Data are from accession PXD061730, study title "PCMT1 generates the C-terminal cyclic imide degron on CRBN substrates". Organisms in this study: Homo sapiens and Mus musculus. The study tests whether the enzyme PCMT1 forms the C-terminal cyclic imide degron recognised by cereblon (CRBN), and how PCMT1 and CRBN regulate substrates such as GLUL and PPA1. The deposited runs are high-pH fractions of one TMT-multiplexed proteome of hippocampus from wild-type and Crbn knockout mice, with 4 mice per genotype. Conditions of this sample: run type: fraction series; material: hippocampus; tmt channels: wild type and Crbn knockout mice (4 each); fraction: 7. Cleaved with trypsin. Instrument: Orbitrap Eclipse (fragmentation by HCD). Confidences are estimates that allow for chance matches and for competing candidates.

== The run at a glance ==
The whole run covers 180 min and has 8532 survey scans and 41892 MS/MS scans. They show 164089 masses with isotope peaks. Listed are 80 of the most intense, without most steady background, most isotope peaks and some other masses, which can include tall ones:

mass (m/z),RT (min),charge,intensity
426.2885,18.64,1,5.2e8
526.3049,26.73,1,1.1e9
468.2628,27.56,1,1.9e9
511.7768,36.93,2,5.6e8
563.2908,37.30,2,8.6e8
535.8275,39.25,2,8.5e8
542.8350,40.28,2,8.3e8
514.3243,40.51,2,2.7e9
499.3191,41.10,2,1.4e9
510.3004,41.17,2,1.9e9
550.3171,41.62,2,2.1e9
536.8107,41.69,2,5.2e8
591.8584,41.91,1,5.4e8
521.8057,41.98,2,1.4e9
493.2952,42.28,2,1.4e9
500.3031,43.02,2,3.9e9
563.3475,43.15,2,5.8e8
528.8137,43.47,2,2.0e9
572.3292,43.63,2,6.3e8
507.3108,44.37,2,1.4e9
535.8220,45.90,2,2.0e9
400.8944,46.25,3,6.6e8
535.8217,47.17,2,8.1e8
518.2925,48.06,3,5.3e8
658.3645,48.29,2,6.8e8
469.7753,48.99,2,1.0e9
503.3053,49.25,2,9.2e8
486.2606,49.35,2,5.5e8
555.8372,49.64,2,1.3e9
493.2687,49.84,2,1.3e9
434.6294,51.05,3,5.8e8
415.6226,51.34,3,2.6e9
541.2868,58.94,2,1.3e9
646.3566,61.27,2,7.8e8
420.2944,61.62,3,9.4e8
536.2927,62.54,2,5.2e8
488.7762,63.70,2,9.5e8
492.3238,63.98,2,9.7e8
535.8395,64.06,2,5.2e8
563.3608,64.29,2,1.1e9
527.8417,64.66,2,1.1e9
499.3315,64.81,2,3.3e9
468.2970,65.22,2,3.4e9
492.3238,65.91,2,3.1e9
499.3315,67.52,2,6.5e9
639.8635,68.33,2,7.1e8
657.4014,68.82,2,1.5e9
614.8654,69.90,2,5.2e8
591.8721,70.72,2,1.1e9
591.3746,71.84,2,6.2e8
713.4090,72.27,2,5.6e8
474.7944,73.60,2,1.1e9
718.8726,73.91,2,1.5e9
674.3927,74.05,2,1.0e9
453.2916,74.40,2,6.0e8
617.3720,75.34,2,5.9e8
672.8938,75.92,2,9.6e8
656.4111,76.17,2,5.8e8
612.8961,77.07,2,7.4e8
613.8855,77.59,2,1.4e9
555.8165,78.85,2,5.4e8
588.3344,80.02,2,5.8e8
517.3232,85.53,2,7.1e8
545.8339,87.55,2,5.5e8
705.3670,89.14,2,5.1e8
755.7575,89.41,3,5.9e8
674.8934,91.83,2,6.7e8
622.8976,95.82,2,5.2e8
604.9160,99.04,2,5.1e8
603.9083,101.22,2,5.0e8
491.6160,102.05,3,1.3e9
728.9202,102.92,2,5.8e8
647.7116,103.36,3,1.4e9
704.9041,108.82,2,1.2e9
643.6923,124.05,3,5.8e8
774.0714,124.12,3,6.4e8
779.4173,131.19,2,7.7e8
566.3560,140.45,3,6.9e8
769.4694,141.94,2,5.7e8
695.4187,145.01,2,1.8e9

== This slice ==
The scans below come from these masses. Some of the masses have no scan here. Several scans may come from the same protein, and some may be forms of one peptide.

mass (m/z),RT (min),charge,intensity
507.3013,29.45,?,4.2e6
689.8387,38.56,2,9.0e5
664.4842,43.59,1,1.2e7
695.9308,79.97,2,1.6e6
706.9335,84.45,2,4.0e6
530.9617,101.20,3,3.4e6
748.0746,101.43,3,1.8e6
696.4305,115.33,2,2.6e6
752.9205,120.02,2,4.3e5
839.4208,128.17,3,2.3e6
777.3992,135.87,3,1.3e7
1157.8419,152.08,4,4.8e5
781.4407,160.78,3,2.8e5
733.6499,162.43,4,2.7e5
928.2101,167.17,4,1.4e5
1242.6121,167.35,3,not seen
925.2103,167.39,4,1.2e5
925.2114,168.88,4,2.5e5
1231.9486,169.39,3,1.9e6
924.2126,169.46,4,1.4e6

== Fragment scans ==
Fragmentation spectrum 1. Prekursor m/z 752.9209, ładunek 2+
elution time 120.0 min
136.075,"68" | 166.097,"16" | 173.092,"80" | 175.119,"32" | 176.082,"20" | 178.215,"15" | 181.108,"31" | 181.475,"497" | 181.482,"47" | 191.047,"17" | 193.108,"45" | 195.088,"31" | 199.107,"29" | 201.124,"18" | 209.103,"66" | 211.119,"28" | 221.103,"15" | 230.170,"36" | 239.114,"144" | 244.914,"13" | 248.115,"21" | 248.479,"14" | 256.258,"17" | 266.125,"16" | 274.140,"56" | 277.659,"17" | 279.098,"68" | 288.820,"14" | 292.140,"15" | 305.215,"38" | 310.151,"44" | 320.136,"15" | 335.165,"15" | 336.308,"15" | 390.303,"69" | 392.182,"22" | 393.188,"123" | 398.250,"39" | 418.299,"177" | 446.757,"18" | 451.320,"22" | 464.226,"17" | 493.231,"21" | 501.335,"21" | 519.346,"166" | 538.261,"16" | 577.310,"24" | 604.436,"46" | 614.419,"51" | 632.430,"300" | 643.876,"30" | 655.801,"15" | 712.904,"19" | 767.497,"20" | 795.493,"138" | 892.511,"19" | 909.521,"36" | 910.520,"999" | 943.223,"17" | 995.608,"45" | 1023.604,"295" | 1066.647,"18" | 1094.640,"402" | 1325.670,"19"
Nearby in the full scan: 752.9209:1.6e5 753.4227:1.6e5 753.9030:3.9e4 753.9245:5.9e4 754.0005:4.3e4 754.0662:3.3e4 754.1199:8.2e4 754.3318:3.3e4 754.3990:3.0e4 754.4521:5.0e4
Suggested sequence: [+304.2071]-LTLYDIAHTPG
Assignment confidence: 99%
Protein: Malate dehydrogenase, mitochondrial (Mdh2, P08249)
Ion assignments: b5+ at 910.520; b7+ at 1094.640; b3+ at 632.430; b6+ at 1023.604; b1+ at 418.299; b2+ at 519.346; internal HT at 239.114; b4+ at 795.493; y4-H2O+ at 393.188; y2+ at 173.092; a1+ at 390.303; internal YD at 279.098; imm Y at 136.075; internal AH at 209.103; y3+ at 274.140; b3-H2O+ at 614.419; a3+ at 604.436; a6+ at 995.608; internal AHT at 310.151; intact tag at 305.215; internal AH-CO at 181.108; internal TP at 199.107; internal HT-CO at 211.119; y6-H2O+ at 577.310; internal LYD at 392.182; internal TLYD at 493.231; b2-H2O+ at 501.335; a4+ at 767.497; b5-H2O+ at 892.511; a7+ at 1066.647; y5-H2O+ at 464.226; internal AHT-H2O at 292.140; internal HT-H2O at 221.103

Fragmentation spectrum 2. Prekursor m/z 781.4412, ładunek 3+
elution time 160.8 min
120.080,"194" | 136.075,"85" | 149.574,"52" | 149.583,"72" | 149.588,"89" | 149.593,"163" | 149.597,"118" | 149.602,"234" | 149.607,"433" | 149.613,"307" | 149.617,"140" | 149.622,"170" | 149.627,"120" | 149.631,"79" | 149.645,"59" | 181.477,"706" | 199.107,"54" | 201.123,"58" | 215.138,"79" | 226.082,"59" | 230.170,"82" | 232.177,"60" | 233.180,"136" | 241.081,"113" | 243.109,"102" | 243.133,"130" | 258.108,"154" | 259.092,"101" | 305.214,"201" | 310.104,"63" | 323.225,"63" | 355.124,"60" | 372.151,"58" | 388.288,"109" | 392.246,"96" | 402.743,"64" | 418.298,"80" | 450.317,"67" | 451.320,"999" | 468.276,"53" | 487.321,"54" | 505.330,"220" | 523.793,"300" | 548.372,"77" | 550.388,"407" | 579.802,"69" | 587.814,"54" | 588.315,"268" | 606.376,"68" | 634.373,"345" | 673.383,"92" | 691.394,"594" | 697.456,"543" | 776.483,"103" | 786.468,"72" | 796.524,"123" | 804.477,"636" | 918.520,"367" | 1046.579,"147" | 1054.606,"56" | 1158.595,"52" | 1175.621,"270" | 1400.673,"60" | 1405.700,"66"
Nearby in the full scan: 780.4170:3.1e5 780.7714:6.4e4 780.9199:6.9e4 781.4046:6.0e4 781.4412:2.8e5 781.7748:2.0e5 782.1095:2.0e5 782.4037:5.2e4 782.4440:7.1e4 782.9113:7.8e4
Suggested sequence: [+304.2071]-SLEGLNQELEEVFVK[+304.2071]
Assignment confidence: 99%
Protein: Protein FAM117A (Fam117a, Q7TNF9)
Ion assignments: y1+ at 451.320; b5+ at 804.477; b4+ at 691.394; y3+ at 697.456; y2+ at 550.388; b6+ at 918.520; b3+ at 634.373; b8+ at 1175.621; b2+ at 505.330; intact tag at 305.214; imm F at 120.080; internal QE at 258.108; b7+ at 1046.579; internal LE at 243.133; y4+ at 796.524; internal EE-H2O at 241.081; a5+ at 776.483; internal NQ at 243.109; internal EE at 259.092; b1+ at 392.246; b4-H2O+ at 673.383; internal LE-CO at 215.138; b5-H2O+ at 786.468; a3+ at 606.376; internal NQE at 372.151; y6+ at 1054.606; b2-H2O+ at 487.321; b8-NH3+ at 1158.595

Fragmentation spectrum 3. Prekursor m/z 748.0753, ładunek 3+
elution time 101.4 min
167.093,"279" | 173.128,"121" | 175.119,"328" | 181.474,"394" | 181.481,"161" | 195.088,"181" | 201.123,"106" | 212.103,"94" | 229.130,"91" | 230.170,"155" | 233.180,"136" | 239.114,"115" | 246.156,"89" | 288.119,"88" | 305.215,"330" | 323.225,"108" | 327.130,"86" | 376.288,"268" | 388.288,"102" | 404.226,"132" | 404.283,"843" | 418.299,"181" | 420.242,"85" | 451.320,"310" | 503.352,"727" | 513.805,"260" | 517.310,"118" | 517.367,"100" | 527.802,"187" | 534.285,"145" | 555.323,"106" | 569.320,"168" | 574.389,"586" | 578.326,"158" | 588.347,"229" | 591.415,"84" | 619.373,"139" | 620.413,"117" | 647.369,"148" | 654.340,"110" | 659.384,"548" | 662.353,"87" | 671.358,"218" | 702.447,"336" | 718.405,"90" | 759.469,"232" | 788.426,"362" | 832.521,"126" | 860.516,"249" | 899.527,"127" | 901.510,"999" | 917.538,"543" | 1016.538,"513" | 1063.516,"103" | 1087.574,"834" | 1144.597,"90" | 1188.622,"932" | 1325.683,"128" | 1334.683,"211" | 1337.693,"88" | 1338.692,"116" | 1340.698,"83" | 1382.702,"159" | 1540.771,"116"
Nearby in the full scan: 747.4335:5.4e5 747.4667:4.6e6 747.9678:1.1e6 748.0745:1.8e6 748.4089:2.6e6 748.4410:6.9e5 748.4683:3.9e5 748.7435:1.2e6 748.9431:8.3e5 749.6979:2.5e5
Suggested sequence: [+304.2071]-VVAQGTGHTADLEAALGTAR
Assignment confidence: 99%
Protein: Alanine--tRNA ligase, mitochondrial (Aars2, Q14CH7)
Ion assignments: y9+ at 901.510; y12+ at 1188.622; b1+ at 404.283; y11+ at 1087.574; b2+ at 503.352; b3+ at 574.389; y7+ at 659.384; b7+ at 917.538; y10+ at 1016.538; y8+ at 788.426; b4+ at 702.447; intact tag at 305.215; y1+ at 175.119; internal GH-CO at 167.093; a1+ at 376.288; b6+ at 860.516; b5+ at 759.469; y6+ at 588.347; b11++ at 671.358; b8++ at 527.802; internal GH at 195.088; b9-H2O++ at 569.320; y14+ at 1382.702; b9++ at 578.326; y4+ at 404.226; y13+ at 1325.683; b7-H2O+ at 899.527; a6+ at 832.521; y5+ at 517.310; y16+ at 1540.771; internal HT at 239.114; y13-H2O++ at 654.340; y2-NH3+ at 229.130; y2+ at 246.156; internal TAD at 288.119; b11-H2O++ at 662.353

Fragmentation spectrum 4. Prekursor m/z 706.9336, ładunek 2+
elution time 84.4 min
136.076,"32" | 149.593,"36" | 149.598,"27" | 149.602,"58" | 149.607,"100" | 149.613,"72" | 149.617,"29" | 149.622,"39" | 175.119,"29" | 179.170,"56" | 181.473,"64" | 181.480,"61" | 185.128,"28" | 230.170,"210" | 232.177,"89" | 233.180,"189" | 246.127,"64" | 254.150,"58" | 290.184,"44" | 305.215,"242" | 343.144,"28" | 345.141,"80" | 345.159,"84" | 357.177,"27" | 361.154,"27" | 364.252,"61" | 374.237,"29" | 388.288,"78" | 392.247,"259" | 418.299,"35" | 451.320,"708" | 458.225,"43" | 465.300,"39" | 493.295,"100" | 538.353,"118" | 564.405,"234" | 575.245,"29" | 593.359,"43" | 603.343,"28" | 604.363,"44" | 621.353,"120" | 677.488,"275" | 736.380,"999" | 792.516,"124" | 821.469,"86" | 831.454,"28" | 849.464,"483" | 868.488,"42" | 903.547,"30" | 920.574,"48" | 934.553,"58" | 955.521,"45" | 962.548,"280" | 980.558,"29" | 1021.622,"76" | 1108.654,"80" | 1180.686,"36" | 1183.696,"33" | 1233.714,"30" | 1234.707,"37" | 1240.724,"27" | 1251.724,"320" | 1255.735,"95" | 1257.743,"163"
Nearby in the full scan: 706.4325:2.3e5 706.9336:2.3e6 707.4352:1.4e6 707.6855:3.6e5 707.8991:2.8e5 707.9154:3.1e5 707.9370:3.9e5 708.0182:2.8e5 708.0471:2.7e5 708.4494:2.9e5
Suggested sequence: [+304.2071]-STQDIIK[+304.2071]
Assignment confidence: 60%
Close rivals: [+304.2071]-STQDLIK[+304.2071] (confidence 40%)
These differ only by I and L, which have the same mass.
Protein: Nuclear pore membrane glycoprotein 210 (Nup210, Q9QY81) (or a close relative)
Ion assignments for the leading candidate: b4+ at 736.380; y1+ at 451.320; b5+ at 849.464; b6+ at 962.548; y3+ at 677.488; b1+ at 392.247; intact tag at 305.215; y2+ at 564.405; y4+ at 792.516; b3+ at 621.353; b2+ at 493.295; a5+ at 821.469; internal TQD at 345.141; y6+ at 1021.622; a1+ at 364.252; a6+ at 934.553; y5+ at 920.574; internal TQDI at 458.225; a3+ at 593.359; a2+ at 465.300; y5-NH3+ at 903.547; b3-H2O+ at 603.343; b5-H2O+ at 831.454; internal QDI at 357.177

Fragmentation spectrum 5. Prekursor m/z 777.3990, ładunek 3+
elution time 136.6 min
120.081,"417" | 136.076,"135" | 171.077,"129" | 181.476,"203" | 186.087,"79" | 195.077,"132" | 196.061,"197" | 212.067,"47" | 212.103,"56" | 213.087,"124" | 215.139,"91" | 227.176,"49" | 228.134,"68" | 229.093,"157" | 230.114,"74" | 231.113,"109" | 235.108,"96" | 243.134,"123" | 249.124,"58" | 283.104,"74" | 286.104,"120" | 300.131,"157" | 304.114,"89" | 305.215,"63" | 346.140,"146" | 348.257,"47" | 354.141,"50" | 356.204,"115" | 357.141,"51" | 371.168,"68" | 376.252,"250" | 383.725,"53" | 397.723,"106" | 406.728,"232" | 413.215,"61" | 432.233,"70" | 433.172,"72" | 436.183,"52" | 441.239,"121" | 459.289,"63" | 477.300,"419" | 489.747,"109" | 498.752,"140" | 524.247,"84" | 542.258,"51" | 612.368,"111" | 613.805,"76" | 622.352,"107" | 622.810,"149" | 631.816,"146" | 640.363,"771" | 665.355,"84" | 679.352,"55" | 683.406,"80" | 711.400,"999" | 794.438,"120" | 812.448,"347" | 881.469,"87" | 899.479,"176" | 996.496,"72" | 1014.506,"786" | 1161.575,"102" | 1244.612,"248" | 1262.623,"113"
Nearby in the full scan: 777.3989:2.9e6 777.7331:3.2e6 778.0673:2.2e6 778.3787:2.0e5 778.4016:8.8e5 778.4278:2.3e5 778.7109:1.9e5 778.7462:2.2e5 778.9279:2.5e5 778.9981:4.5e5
Suggested sequence: [+304.2071]-ATYATSDFTLLELNNAANP
Assignment confidence: 99%
Protein: Protease 1 (P15636, Achromobacter lyticus), a common contaminant
Ion assignments: b4+ at 711.400; b7+ at 1014.506; b3+ at 640.363; b2+ at 477.300; imm F at 120.081; b5+ at 812.448; b1+ at 376.252; b9-H2O+ at 1244.612; b6+ at 899.479; internal NN at 229.093; internal NNA at 300.131; imm Y at 136.076; y2-NH3+ at 213.087; internal LE at 243.134; b5-H2O+ at 794.438; internal TSD-H2O at 286.104; b9+ at 1262.623; a3+ at 612.368; internal FT-H2O at 231.113; b3-H2O+ at 622.352; b8+ at 1161.575; internal YA at 235.108; internal TL at 215.139; internal TSD at 304.114; b6-H2O+ at 881.469; a4+ at 683.406; internal NA at 186.087; y2+ at 230.114; b7-H2O+ at 996.496; internal NNAA at 371.168; internal LN at 228.134; intact tag at 305.215; b2-H2O+ at 459.289; internal LNNA at 413.215; internal FT at 249.124; y2-H2O+ at 212.103; internal LL at 227.176; a1+ at 348.257

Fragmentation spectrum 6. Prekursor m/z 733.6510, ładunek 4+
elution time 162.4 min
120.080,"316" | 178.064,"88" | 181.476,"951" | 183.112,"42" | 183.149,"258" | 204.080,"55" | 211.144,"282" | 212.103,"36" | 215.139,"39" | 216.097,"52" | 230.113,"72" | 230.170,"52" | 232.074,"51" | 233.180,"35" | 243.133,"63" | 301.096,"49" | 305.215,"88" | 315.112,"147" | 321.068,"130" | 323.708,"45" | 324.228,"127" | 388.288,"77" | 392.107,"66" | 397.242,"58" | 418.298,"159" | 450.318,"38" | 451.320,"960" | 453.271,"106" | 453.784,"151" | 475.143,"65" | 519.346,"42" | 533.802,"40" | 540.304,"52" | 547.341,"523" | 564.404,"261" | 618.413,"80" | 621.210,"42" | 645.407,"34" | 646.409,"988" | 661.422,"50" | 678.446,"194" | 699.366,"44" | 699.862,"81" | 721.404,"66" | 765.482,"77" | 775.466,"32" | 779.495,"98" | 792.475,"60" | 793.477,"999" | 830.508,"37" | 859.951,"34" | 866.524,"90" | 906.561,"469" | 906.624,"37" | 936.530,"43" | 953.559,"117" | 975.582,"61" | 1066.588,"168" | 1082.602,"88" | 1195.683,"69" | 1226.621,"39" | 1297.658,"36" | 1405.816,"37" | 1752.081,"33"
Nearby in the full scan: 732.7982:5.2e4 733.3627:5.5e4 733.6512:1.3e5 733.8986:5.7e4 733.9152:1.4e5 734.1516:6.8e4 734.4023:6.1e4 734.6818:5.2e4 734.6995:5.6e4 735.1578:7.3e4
Suggested sequence: [+304.2071]-LEVFLC[+57.0215]C[+57.0215]ATQPIIESSTNIK[+304.2071]
Assignment confidence: 99%
Protein: Protein XRP2 (Rp2, Q9EPK2)
Ion assignments: b4+ at 793.477; b3+ at 646.409; y1+ at 451.320; b2+ at 547.341; b5+ at 906.561; imm F at 120.080; internal PI at 211.144; y2+ at 564.404; internal PI-CO at 183.149; y3+ at 678.446; b6+ at 1066.588; b1+ at 418.298; internal C[+57.0215]C[+57.0215] at 321.068; internal PII at 324.228; y6+ at 953.559; internal PIIE at 453.271; y4+ at 779.495; y5+ at 866.524; intact tag at 305.215; y7+ at 1082.602; a3+ at 618.413; a4+ at 765.482; internal TQ at 230.113; y8+ at 1195.683; internal C[+57.0215]C[+57.0215]A at 392.107; internal IE at 243.133; internal C[+57.0215]A-CO at 204.080; internal TN at 216.097; internal PIIES at 540.304; internal C[+57.0215]A at 232.074; y3-NH3+ at 661.422; y6-NH3+ at 936.530; a2+ at 519.346; internal IE-CO at 215.139; b7+ at 1226.621; y10+ at 1405.816; internal TQ-H2O at 212.103; b8+ at 1297.658; b4-H2O+ at 775.466

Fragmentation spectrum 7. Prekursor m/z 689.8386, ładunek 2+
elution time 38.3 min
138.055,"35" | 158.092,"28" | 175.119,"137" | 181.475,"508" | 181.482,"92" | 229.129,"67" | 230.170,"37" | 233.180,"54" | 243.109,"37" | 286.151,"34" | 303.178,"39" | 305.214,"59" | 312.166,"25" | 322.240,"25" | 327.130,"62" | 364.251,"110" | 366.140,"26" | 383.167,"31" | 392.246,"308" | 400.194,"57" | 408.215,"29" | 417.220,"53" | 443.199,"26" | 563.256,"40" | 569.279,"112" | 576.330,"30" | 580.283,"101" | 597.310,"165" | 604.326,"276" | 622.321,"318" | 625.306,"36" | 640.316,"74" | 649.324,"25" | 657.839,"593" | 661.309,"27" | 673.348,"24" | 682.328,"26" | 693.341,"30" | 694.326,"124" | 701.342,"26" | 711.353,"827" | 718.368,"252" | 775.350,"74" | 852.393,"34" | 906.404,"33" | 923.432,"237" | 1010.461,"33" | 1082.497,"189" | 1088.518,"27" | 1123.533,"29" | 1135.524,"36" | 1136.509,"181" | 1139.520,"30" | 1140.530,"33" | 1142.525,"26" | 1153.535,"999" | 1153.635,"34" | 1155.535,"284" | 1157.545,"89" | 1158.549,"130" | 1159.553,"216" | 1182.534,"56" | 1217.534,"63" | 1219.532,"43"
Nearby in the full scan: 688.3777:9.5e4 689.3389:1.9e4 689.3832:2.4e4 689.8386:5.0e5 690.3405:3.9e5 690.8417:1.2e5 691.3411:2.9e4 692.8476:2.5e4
Suggested sequence: [+304.2071]-SPDNPM[+15.9949]NQR
Assignment confidence: 99%
Protein: Coiled-coil domain-containing protein 124 (Ccdc124, Q9D8X2)
Ion assignments: y6-CH4SO+ at 711.353; parent-CH4SO++ at 657.839; b1+ at 392.246; b3+ at 604.326; b4+ at 718.368; y8-CH4SO+ at 923.432; y5-CH4SO+ at 597.310; y1+ at 175.119; a1+ at 364.251; y6+ at 775.350; intact tag at 305.214; y3-NH3+ at 400.194; y3+ at 417.220; y2+ at 303.178; y2-NH3+ at 286.151; a3+ at 576.330; y1-NH3+ at 158.092; y5+ at 661.309; b4-NH3+ at 701.342

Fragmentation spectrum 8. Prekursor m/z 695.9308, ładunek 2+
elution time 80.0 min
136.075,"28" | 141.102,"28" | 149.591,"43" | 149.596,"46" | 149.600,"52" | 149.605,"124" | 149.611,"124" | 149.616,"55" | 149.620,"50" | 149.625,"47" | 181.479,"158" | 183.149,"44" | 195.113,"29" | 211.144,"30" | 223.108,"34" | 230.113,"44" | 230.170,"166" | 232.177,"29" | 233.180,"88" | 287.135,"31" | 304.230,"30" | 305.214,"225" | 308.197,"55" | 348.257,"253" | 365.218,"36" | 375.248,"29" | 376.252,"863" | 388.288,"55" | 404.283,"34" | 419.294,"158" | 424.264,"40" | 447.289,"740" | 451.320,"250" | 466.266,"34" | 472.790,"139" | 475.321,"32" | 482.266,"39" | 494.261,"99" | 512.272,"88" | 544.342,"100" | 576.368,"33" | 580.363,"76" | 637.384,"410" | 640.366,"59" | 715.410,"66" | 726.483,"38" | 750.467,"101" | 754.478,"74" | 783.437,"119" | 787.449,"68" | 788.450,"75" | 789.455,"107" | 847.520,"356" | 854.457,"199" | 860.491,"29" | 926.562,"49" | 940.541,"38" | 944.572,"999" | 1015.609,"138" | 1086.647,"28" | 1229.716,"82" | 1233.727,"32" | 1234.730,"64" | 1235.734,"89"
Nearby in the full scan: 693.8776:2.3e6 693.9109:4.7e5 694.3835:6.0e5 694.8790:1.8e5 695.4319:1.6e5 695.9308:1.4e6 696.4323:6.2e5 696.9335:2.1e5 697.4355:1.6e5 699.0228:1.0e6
Suggested sequence: [+304.2071]-AAPGELPK[+304.2071]
Assignment confidence: 70%
Protein: Kinesin-like protein KIF3C (Kif3c, O35066), if the peptide is right
Ion assignments: y6+ at 944.572; b1+ at 376.252; b2+ at 447.289; y5+ at 847.520; a1+ at 348.257; y1+ at 451.320; intact tag at 305.214; a2+ at 419.294; y6++ at 472.790; y7+ at 1015.609; b3+ at 544.342; internal PGELP at 494.261; y6-H2O+ at 926.562; internal LP-CO at 183.149; y5++ at 424.264; b7+ at 940.541; internal LP at 211.144

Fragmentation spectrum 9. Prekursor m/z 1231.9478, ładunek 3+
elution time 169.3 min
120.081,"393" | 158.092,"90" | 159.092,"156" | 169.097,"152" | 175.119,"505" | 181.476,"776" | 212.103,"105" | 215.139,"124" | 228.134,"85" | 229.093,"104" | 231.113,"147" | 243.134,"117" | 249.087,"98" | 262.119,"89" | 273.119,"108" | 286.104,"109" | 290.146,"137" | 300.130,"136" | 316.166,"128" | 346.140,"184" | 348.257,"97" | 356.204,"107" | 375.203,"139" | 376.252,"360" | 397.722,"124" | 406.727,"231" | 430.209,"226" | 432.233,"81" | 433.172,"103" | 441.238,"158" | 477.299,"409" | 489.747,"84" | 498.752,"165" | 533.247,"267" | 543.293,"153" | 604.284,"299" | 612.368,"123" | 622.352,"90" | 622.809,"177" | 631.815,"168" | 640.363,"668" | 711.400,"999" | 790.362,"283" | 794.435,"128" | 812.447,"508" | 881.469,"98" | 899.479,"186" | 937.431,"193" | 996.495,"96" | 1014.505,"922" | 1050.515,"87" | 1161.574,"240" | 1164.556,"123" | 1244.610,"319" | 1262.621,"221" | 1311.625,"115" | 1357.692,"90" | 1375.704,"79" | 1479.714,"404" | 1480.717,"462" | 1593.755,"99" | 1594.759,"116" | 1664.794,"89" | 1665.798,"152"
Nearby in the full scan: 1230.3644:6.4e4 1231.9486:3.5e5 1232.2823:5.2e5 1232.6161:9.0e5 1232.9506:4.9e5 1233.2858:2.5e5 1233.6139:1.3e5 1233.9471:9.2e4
Compared with scan 5, this peptide measures about 1363.65 Da heavier. The peaks in common include that scan's b2+, b3+, b4+, b5+, b6+, b7+, b8+ and b9+. Shifted by that mass: scan 5's y2+ to 1593.755 (y13+ here).
Suggested sequence: [+304.2071]-ATYATSDFTLLELNNAANPAFNLFWAGWDR
Assignment confidence: 99%
Protein: Protease 1 (P15636, Achromobacter lyticus), a common contaminant
Ion assignments: b4+ at 711.400; b7+ at 1014.505; b3+ at 640.363; b5+ at 812.447; y1+ at 175.119; y12+ 13C at 1480.717; b2+ at 477.299; y12+ at 1479.714; imm F at 120.081; b1+ at 376.252; b9-H2O+ at 1244.610; y5+ at 604.284; y6+ at 790.362; y4+ at 533.247; b8+ at 1161.574; internal NPAF at 430.209; b9+ at 1262.621; y7+ at 937.431; b6+ at 899.479; imm W at 159.092; internal PAFNL at 543.293; internal PA at 169.097; y14+ 13C at 1665.798; internal FNL at 375.203; y2+ at 290.146; internal NNA at 300.130; internal PAF at 316.166; b5-H2O+ at 794.435; internal TL at 215.139; a3+ at 612.368; y9+ at 1164.556; internal LE at 243.134; y13+ 13C at 1594.759; y10+ at 1311.625; y2-NH3+ at 273.119; internal NP at 212.103; internal NN at 229.093; y13+ at 1593.755; b6-H2O+ at 881.469; a1+ at 348.257; b7-H2O+ at 996.495; b3-H2O+ at 622.352; y1-NH3+ at 158.092; b10-H2O+ at 1357.692; internal FN at 262.119; y14+ at 1664.794; y8+ at 1050.515; internal LN at 228.134; b10+ at 1375.704

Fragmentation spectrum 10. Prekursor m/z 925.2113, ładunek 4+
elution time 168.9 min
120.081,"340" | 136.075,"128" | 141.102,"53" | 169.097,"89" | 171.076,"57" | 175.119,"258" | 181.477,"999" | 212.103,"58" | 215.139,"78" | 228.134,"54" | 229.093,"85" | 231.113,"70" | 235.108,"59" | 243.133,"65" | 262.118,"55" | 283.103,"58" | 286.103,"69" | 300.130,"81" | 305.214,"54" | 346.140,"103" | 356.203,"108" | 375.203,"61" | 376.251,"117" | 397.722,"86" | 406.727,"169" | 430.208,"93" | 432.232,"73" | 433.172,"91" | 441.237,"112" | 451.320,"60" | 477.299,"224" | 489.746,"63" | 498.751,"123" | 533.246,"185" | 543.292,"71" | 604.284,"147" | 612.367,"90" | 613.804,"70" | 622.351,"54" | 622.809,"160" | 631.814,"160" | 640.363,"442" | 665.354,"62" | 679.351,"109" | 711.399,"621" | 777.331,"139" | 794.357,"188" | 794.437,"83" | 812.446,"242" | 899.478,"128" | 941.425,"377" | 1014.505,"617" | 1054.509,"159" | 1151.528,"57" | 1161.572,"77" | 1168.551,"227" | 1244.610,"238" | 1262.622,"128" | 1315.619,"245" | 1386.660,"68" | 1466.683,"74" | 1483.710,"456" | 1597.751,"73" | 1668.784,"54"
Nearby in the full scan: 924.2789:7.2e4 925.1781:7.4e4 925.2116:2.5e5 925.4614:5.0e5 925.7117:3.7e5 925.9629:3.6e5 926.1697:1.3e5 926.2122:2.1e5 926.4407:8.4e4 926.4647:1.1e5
Compared with scan 9, the neutral mass is about 3.99 Da heavier. The peaks in common include scan 9's b5+, b6+, b7+, b8+, b9+, y1+, y4+ and y5+. Moved by the same mass: that scan's y6+ to 794.357, y7+ to 941.425, y8+ to 1054.509, y9+ to 1168.551, y10+ to 1315.619.
Suggested sequence: [+304.2071]-ATYATSDFTLLELNNAANPAFNLFW[+3.9949]AGWDR
Assignment confidence: 90%
Protein: Protease 1 (P15636, Achromobacter lyticus), a common contaminant
Ion assignments: b4+ at 711.399; b7+ at 1014.505; y12+ at 1483.710; b3+ at 640.363; y7+ at 941.425; imm F at 120.081; y1+ at 175.119; y10+ at 1315.619; b5+ at 812.446; b9-H2O+ at 1244.610; y9+ at 1168.551; b2+ at 477.299; y6+ at 794.357; y4+ at 533.246; y8+ at 1054.509; y5+ at 604.284; y6-NH3+ at 777.331; b9+ at 1262.622; b6+ at 899.478; imm Y at 136.075; b1+ at 376.251; internal NPAF at 430.208; a3+ at 612.367; internal PA at 169.097; internal NN at 229.093; b5-H2O+ at 794.437; internal NNA at 300.130; internal TL at 215.139; b8+ at 1161.572; y12-NH3+ at 1466.683; y13+ at 1597.751; internal PAFNL at 543.292; y11+ at 1386.660; internal LE at 243.133; internal FNL at 375.203; internal YA at 235.108; internal NP at 212.103; y9-NH3+ at 1151.528; internal FN at 262.118; internal LN at 228.134; b3-H2O+ at 622.351; y14+ at 1668.784; intact tag at 305.214; internal PA-CO at 141.102

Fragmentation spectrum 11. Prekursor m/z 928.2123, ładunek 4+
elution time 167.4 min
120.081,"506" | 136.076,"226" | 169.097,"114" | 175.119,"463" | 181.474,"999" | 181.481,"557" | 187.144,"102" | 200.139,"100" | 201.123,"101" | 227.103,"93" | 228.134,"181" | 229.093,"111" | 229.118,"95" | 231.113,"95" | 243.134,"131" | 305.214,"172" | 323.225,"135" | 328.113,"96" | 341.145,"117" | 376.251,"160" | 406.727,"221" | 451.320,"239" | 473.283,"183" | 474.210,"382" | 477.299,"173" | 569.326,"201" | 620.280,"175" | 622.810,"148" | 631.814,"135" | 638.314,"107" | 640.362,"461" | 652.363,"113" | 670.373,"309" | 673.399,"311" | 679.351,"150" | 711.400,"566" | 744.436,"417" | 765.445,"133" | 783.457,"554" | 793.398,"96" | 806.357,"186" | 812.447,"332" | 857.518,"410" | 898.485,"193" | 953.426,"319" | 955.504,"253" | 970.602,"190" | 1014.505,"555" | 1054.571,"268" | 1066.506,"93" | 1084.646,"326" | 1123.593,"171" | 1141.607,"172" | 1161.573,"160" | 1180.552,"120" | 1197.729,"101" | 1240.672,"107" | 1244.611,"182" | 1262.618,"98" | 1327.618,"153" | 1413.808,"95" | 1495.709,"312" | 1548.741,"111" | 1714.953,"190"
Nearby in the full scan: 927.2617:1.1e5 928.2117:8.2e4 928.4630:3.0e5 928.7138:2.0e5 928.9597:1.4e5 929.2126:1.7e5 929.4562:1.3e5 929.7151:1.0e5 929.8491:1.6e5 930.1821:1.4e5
Compared with scan 9, this peptide measures about 16.00 Da heavier. Shared peaks include scan 9's b2+, b3+, b4+, b5+, b7+, b8+, b9+ and y1+. Moved by the same mass: scan 9's y5+ to 620.280, y6+ to 806.357, y7+ to 953.426, y8+ to 1066.506, y9+ to 1180.552.
Suggested sequence: [+304.2071]-ATYATSDFTLLELNNAANPAFNLFWAGW[+15.9949]DR
Assignment confidence: 70%
Protein: Protease 1 (P15636, Achromobacter lyticus), a common contaminant, if the peptide is right
Ion assignments: b4+ at 711.400; b7+ at 1014.505; imm F at 120.081; y1+ at 175.119; b3+ at 640.362; y3-H2O+ at 474.210; b5+ at 812.447; y7+ at 953.426; y12+ at 1495.709; imm Y at 136.076; y6+ at 806.357; b9-H2O+ at 1244.611; y5+ at 620.280; b2+ at 477.299; intact tag at 305.214; b1+ at 376.251; b8+ at 1161.573; y10+ at 1327.618; y9+ at 1180.552; b9+ at 1262.618; y8+ at 1066.506

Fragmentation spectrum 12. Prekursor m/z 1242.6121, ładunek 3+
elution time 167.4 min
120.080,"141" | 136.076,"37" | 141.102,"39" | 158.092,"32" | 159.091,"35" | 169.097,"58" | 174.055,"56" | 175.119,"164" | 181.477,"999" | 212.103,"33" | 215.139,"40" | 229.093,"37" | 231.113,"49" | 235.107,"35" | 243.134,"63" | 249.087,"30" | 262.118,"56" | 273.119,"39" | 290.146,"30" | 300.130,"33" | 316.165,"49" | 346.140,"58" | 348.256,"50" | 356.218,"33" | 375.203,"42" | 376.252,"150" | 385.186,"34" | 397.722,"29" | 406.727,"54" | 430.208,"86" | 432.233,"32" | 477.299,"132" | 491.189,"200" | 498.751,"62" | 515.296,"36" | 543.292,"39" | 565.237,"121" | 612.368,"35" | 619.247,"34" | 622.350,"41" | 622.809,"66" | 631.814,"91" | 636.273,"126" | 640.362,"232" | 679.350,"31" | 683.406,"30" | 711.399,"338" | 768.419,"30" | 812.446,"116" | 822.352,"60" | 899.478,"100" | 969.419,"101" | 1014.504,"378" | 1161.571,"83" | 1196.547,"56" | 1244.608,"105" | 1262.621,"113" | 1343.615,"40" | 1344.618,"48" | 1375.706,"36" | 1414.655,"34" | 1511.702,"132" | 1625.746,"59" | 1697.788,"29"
Relative to scan 9, the neutral mass is about 31.99 Da heavier. Recurring here: that scan's b5+, b6+, b7+, b8+, b9+, b10+, y1+ and y2+. Moved by the same mass: scan 9's y4+ to 565.237, y5+ to 636.273, y6+ to 822.352, y7+ to 969.419, y9+ to 1196.547.
Suggested sequence: [+304.2071]-ATYATSDFTLLELNNAANPAFNLFWAGW[+31.9898]DR
Assignment confidence: 90%
Protein: Protease 1 (P15636, Achromobacter lyticus), a common contaminant
Ion assignments: b7+ at 1014.504; b4+ at 711.399; b3+ at 640.362; y3-NH3+ at 491.189; y1+ at 175.119; b1+ at 376.252; imm F at 120.080; b2+ at 477.299; y12+ at 1511.702; y5+ at 636.273; y4+ at 565.237; b5+ at 812.446; b9+ at 1262.621; b9-H2O+ at 1244.608; y7+ at 969.419; b6+ at 899.478; internal NPAF at 430.208; b8+ at 1161.571; internal LE at 243.134; y6+ at 822.352; y13+ at 1625.746; internal PA at 169.097; internal FN at 262.118; y9+ at 1196.547; a1+ at 348.256; internal PAF at 316.165; y10+ 13C at 1344.618; internal FNL at 375.203; b3-H2O+ at 622.350; internal TL at 215.139; y10+ at 1343.615; y2-NH3+ at 273.119; internal PAFNL at 543.292; internal PA-CO at 141.102; imm Y at 136.076; internal NN at 229.093; b10+ at 1375.706; a3+ at 612.368; imm W at 159.091; internal YA at 235.107; y5-NH3+ at 619.247; y11+ at 1414.655; internal NP at 212.103; internal NNA at 300.130; internal LLE at 356.218; y1-NH3+ at 158.092; y2+ at 290.146; a4+ at 683.406

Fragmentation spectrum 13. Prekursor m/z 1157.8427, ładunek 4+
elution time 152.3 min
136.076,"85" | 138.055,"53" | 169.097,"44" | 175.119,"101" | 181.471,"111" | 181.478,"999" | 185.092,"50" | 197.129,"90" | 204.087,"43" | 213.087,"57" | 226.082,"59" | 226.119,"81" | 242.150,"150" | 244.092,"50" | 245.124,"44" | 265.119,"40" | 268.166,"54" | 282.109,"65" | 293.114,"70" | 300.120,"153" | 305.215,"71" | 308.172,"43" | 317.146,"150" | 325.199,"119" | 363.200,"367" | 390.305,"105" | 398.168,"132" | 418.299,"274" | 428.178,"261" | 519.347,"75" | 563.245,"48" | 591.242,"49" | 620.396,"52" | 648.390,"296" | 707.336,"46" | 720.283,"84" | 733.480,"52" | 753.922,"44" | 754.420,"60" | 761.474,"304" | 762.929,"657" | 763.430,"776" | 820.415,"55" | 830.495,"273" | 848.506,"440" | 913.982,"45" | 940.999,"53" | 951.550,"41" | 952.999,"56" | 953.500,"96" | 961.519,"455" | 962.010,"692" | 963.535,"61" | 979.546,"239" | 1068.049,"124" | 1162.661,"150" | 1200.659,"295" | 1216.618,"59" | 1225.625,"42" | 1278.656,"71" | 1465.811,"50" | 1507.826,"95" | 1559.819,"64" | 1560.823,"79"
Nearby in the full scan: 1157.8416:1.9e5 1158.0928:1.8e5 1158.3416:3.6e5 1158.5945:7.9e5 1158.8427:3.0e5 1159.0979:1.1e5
Suggested sequence: [+304.2071]-ITELSMPSDQYELQLQNSIPDPQGDPARPVAILTQDTSR
Assignment confidence: 90%
Protein: Nuclear pore membrane glycoprotein 210 (Nup210, Q9QY81)
Ion assignments: y14++ 13C at 763.430; y14++ at 762.929; b5+ at 848.506; y3+ at 363.200; b4+ at 761.474; b3+ at 648.390; y11+ at 1200.659; b1+ at 418.299; b5-H2O+ at 830.495; internal PSDQ at 428.178; b6+ at 979.546; internal PSD at 300.120; internal LQ at 242.150; internal DPQG at 398.168; internal PAR at 325.199; a1+ at 390.305; y1+ at 175.119; y18-NH3++ 13C at 953.500; y14-NH3+ at 1507.826; internal PV at 197.129; imm Y at 136.076; internal PSDQYE at 720.283; internal PQ at 226.119; b2+ at 519.347; b9+ at 1278.656; intact tag at 305.215; internal YE at 293.114; internal PSD-H2O at 282.109; y14-NH3++ at 754.420; internal PD at 213.087; y18-NH3++ at 952.999; y7+ at 820.415; internal PVA at 268.166; a4+ at 733.480; a3+ at 620.396; internal PS at 185.092; internal DQ at 244.092; internal PSDQY at 591.242; y6+ at 707.336; internal PA at 169.097; y2-NH3+ at 245.124; y14-H2O++ at 753.922; a6+ at 951.550; internal YE-CO at 265.119

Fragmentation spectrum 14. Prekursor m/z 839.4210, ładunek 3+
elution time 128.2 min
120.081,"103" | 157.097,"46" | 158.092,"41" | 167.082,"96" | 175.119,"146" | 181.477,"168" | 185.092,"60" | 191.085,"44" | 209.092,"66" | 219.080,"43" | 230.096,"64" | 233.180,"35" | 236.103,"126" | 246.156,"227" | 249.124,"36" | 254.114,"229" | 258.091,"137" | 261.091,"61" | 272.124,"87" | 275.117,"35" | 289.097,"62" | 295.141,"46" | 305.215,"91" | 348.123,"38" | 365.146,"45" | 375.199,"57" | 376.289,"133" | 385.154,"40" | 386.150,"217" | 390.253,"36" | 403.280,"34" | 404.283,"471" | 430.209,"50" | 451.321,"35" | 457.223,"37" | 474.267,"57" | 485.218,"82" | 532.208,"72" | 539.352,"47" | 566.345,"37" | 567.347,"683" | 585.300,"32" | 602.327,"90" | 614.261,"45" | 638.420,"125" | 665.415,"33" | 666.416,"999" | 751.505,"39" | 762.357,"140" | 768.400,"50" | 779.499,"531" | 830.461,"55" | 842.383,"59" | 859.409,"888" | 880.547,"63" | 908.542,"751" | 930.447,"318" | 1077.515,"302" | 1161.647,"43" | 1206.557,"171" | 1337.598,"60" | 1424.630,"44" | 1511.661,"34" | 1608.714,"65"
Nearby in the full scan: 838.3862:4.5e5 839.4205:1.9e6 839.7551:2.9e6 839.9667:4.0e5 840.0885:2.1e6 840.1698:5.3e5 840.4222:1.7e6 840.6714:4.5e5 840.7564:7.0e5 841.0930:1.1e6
Suggested sequence: [+304.2071]-VYVIEPSSMEFAPC[+57.0215]QVEAR
Assignment confidence: 99%
Protein: Nuclear pore membrane glycoprotein 210 (Nup210, Q9QY81)
Ion assignments: b3+ at 666.416; y7+ at 859.409; b5+ at 908.542; b2+ at 567.347; b4+ at 779.499; b1+ at 404.283; y8+ at 930.447; y9+ at 1077.515; internal PSS-H2O at 254.114; y2+ at 246.156; internal PC[+57.0215]Q at 386.150; y10+ at 1206.557; y1+ at 175.119; y6+ at 762.357; internal PC[+57.0215] at 258.091; a1+ at 376.289; a3+ at 638.420; imm F at 120.081; internal PS-H2O at 167.082; intact tag at 305.215; y5+ at 602.327; internal PSS at 272.124; internal PC[+57.0215]QV at 485.218; internal PSSME at 532.208; y14+ at 1608.714; internal PC[+57.0215]-CO at 230.096; a5+ at 880.547; internal C[+57.0215]Q at 289.097; internal ME at 261.091; internal PS at 185.092; y11+ at 1337.598; y7-NH3+ at 842.383; y3+ at 375.199; y4+ at 474.267; y7++ at 430.209; a2+ at 539.352; internal PS-CO at 157.097; internal PC[+57.0215]QVE at 614.261; y12+ at 1424.630; internal SM-CO at 191.085; b8-H2O+ at 1161.647; internal SM at 219.080; y1-NH3+ at 158.092; a4+ at 751.505; internal SME at 348.123; y13+ at 1511.661; y5-NH3+ at 585.300

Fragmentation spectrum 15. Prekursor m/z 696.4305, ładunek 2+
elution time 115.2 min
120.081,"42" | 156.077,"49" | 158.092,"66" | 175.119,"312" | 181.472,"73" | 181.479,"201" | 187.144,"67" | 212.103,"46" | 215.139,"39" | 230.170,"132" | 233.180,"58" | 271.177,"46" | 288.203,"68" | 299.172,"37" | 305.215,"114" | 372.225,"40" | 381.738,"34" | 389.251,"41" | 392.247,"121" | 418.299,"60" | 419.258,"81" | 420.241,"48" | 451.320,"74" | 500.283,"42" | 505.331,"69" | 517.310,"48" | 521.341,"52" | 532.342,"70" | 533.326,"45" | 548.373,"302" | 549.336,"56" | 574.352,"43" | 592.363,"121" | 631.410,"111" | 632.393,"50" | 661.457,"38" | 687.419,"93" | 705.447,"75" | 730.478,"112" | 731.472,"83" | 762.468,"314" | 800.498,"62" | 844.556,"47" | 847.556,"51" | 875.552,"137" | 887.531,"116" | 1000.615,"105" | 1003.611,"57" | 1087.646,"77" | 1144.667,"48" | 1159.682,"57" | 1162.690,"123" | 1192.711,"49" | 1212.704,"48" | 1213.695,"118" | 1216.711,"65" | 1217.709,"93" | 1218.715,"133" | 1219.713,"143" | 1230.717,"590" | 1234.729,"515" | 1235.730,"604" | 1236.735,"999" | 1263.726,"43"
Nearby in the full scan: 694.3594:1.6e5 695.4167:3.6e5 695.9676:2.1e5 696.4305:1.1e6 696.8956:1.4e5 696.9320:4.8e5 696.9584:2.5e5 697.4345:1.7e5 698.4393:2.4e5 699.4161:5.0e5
Suggested sequence: [+304.2071]-SLSLGLQTLR
Assignment confidence: 99%
Protein: Nuclear receptor-interacting protein 3 (Nrip3, Q9JJR9)
Ion assignments: b5+ at 762.468; y1+ at 175.119; b6+ at 875.552; b3+ at 592.363; b1+ at 392.247; y8+ at 887.531; intact tag at 305.215; y9+ at 1000.615; y6+ at 687.419; b4+ at 705.447; b2+ at 505.331; y2+ at 288.203; y1-NH3+ at 158.092; y7+ at 800.498; b7+ at 1003.611; a6+ at 847.556; y4+ at 517.310; y2-NH3+ at 271.177; b3-H2O+ at 574.352; y4-NH3+ at 500.283; y3+ at 389.251; y3-NH3+ at 372.225; internal GLQ at 299.172

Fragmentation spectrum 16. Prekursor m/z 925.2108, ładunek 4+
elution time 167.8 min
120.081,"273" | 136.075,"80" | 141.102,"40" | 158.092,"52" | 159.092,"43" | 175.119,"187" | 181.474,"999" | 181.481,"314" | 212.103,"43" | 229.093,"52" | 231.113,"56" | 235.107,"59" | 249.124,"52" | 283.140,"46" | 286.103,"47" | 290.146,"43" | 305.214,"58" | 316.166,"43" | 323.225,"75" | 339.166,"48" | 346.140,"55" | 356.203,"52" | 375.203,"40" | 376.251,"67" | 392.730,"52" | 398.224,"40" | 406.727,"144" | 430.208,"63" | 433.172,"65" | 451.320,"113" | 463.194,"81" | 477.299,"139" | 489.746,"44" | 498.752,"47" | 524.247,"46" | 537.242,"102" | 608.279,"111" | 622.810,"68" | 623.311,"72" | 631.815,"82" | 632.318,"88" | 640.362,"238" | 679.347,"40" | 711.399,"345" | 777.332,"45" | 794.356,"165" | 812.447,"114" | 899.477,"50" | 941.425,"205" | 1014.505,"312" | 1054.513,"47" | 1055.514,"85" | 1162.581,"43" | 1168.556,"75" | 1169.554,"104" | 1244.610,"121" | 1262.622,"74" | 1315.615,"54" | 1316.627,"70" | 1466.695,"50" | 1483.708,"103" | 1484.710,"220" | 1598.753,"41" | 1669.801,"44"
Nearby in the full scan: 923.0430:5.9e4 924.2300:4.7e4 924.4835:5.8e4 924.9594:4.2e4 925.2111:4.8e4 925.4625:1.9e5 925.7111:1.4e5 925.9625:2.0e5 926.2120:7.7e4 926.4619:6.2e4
Same precursor as scan 10. A modification may sit on another residue here, which would move the fragments between the two sites. The peaks in common include that scan's b9+, y1+, y6+, y7+, y8+, y9+, y10+ and y12+.
Suggested sequence: [+304.2071]-ATYATSDFTLLELNNAANPAFNLFWAGW[+3.9949]DR
Assignment confidence: 90%
Protein: Protease 1 (P15636, Achromobacter lyticus), a common contaminant
Ion assignments: b4+ at 711.399; b7+ at 1014.505; imm F at 120.081; b3+ at 640.362; y7+ at 941.425; y1+ at 175.119; y6+ at 794.356; b2+ at 477.299; b9-H2O+ at 1244.610; b5+ at 812.447; y5+ at 608.279; y9+ 13C at 1169.554; y12+ at 1483.708; y4+ at 537.242; y3-NH3+ at 463.194; imm Y at 136.075; y9+ at 1168.556; b9+ at 1262.622; y10+ 13C at 1316.627; b1+ at 376.251; internal NPAF at 430.208; internal YA at 235.107; intact tag at 305.214; internal FT-H2O at 231.113; y10+ at 1315.615; internal NN at 229.093; y1-NH3+ at 158.092; internal FT at 249.124; b6+ at 899.477; y12-NH3+ at 1466.695; y8+ at 1054.513; internal ANP at 283.140; y6-NH3+ at 777.332; y2+ at 290.146; imm W at 159.092; internal PAF at 316.166; internal NP at 212.103; internal FNL at 375.203

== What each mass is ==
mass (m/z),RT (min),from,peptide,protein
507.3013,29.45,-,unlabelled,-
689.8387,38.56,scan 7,[+304.2071]-SPDNPM[+15.9949]NQR,Ccdc124
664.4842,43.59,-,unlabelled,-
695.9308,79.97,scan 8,[+304.2071]-AAPGELPK[+304.2071] (uncertain),"Kif3c, if the peptide is right"
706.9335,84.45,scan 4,[+304.2071]-STQDIIK[+304.2071] (I or L uncertain),Nup210 (or a close relative)
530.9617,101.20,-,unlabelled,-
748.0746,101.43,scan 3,[+304.2071]-VVAQGTGHTADLEAALGTAR,Aars2
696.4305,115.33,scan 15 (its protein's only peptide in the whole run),[+304.2071]-SLSLGLQTLR,Nrip3 (rests on one peptide)
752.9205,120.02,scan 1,[+304.2071]-LTLYDIAHTPG,Mdh2
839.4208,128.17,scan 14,[+304.2071]-VYVIEPSSMEFAPC[+57.0215]QVEAR,Nup210
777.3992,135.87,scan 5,[+304.2071]-ATYATSDFTLLELNNAANP,"Protease 1 (P15636) of Achromobacter lyticus, a contaminant"
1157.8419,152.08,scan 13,[+304.2071]-ITELSMPSDQYELQLQNSIPDPQGDPARPVAILTQDTSR,Nup210
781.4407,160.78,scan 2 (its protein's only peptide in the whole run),[+304.2071]-SLEGLNQELEEVFVK[+304.2071],Fam117a (rests on one peptide)
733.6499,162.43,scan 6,[+304.2071]-LEVFLC[+57.0215]C[+57.0215]ATQPIIESSTNIK[+304.2071],Rp2
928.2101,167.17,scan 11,[+304.2071]-ATYATSDFTLLELNNAANPAFNLFWAGW[+15.9949]DR (uncertain),"Protease 1 (P15636) of Achromobacter lyticus, a contaminant, if the peptide is right"
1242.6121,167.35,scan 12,[+304.2071]-ATYATSDFTLLELNNAANPAFNLFWAGW[+31.9898]DR,"Protease 1 (P15636) of Achromobacter lyticus, a contaminant"
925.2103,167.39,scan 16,[+304.2071]-ATYATSDFTLLELNNAANPAFNLFWAGW[+3.9949]DR,"Protease 1 (P15636) of Achromobacter lyticus, a contaminant"
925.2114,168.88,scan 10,[+304.2071]-ATYATSDFTLLELNNAANPAFNLFW[+3.9949]AGWDR,"Protease 1 (P15636) of Achromobacter lyticus, a contaminant"
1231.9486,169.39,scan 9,[+304.2071]-ATYATSDFTLLELNNAANPAFNLFWAGWDR,"Protease 1 (P15636) of Achromobacter lyticus, a contaminant"
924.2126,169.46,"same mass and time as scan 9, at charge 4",[+304.2071]-ATYATSDFTLLELNNAANPAFNLFWAGWDR,"Protease 1 (P15636) of Achromobacter lyticus, a contaminant"

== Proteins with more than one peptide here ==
- Scans 4, 13 and 14: 3 peptides of Nuclear pore membrane glycoprotein 210 (Nup210, Q9QY81). These scans cover residues 271-309, 530-548 and 928-934 of its 1886 residues. 1 of the peptides could also come from a close relative.
- Scans 5, 9, 10, 12 and 16: 2 peptides of Protease 1 (P15636, Achromobacter lyticus), a common contaminant. These scans cover residues 312-341 of its 653 residues. Scan 11 may belong here too.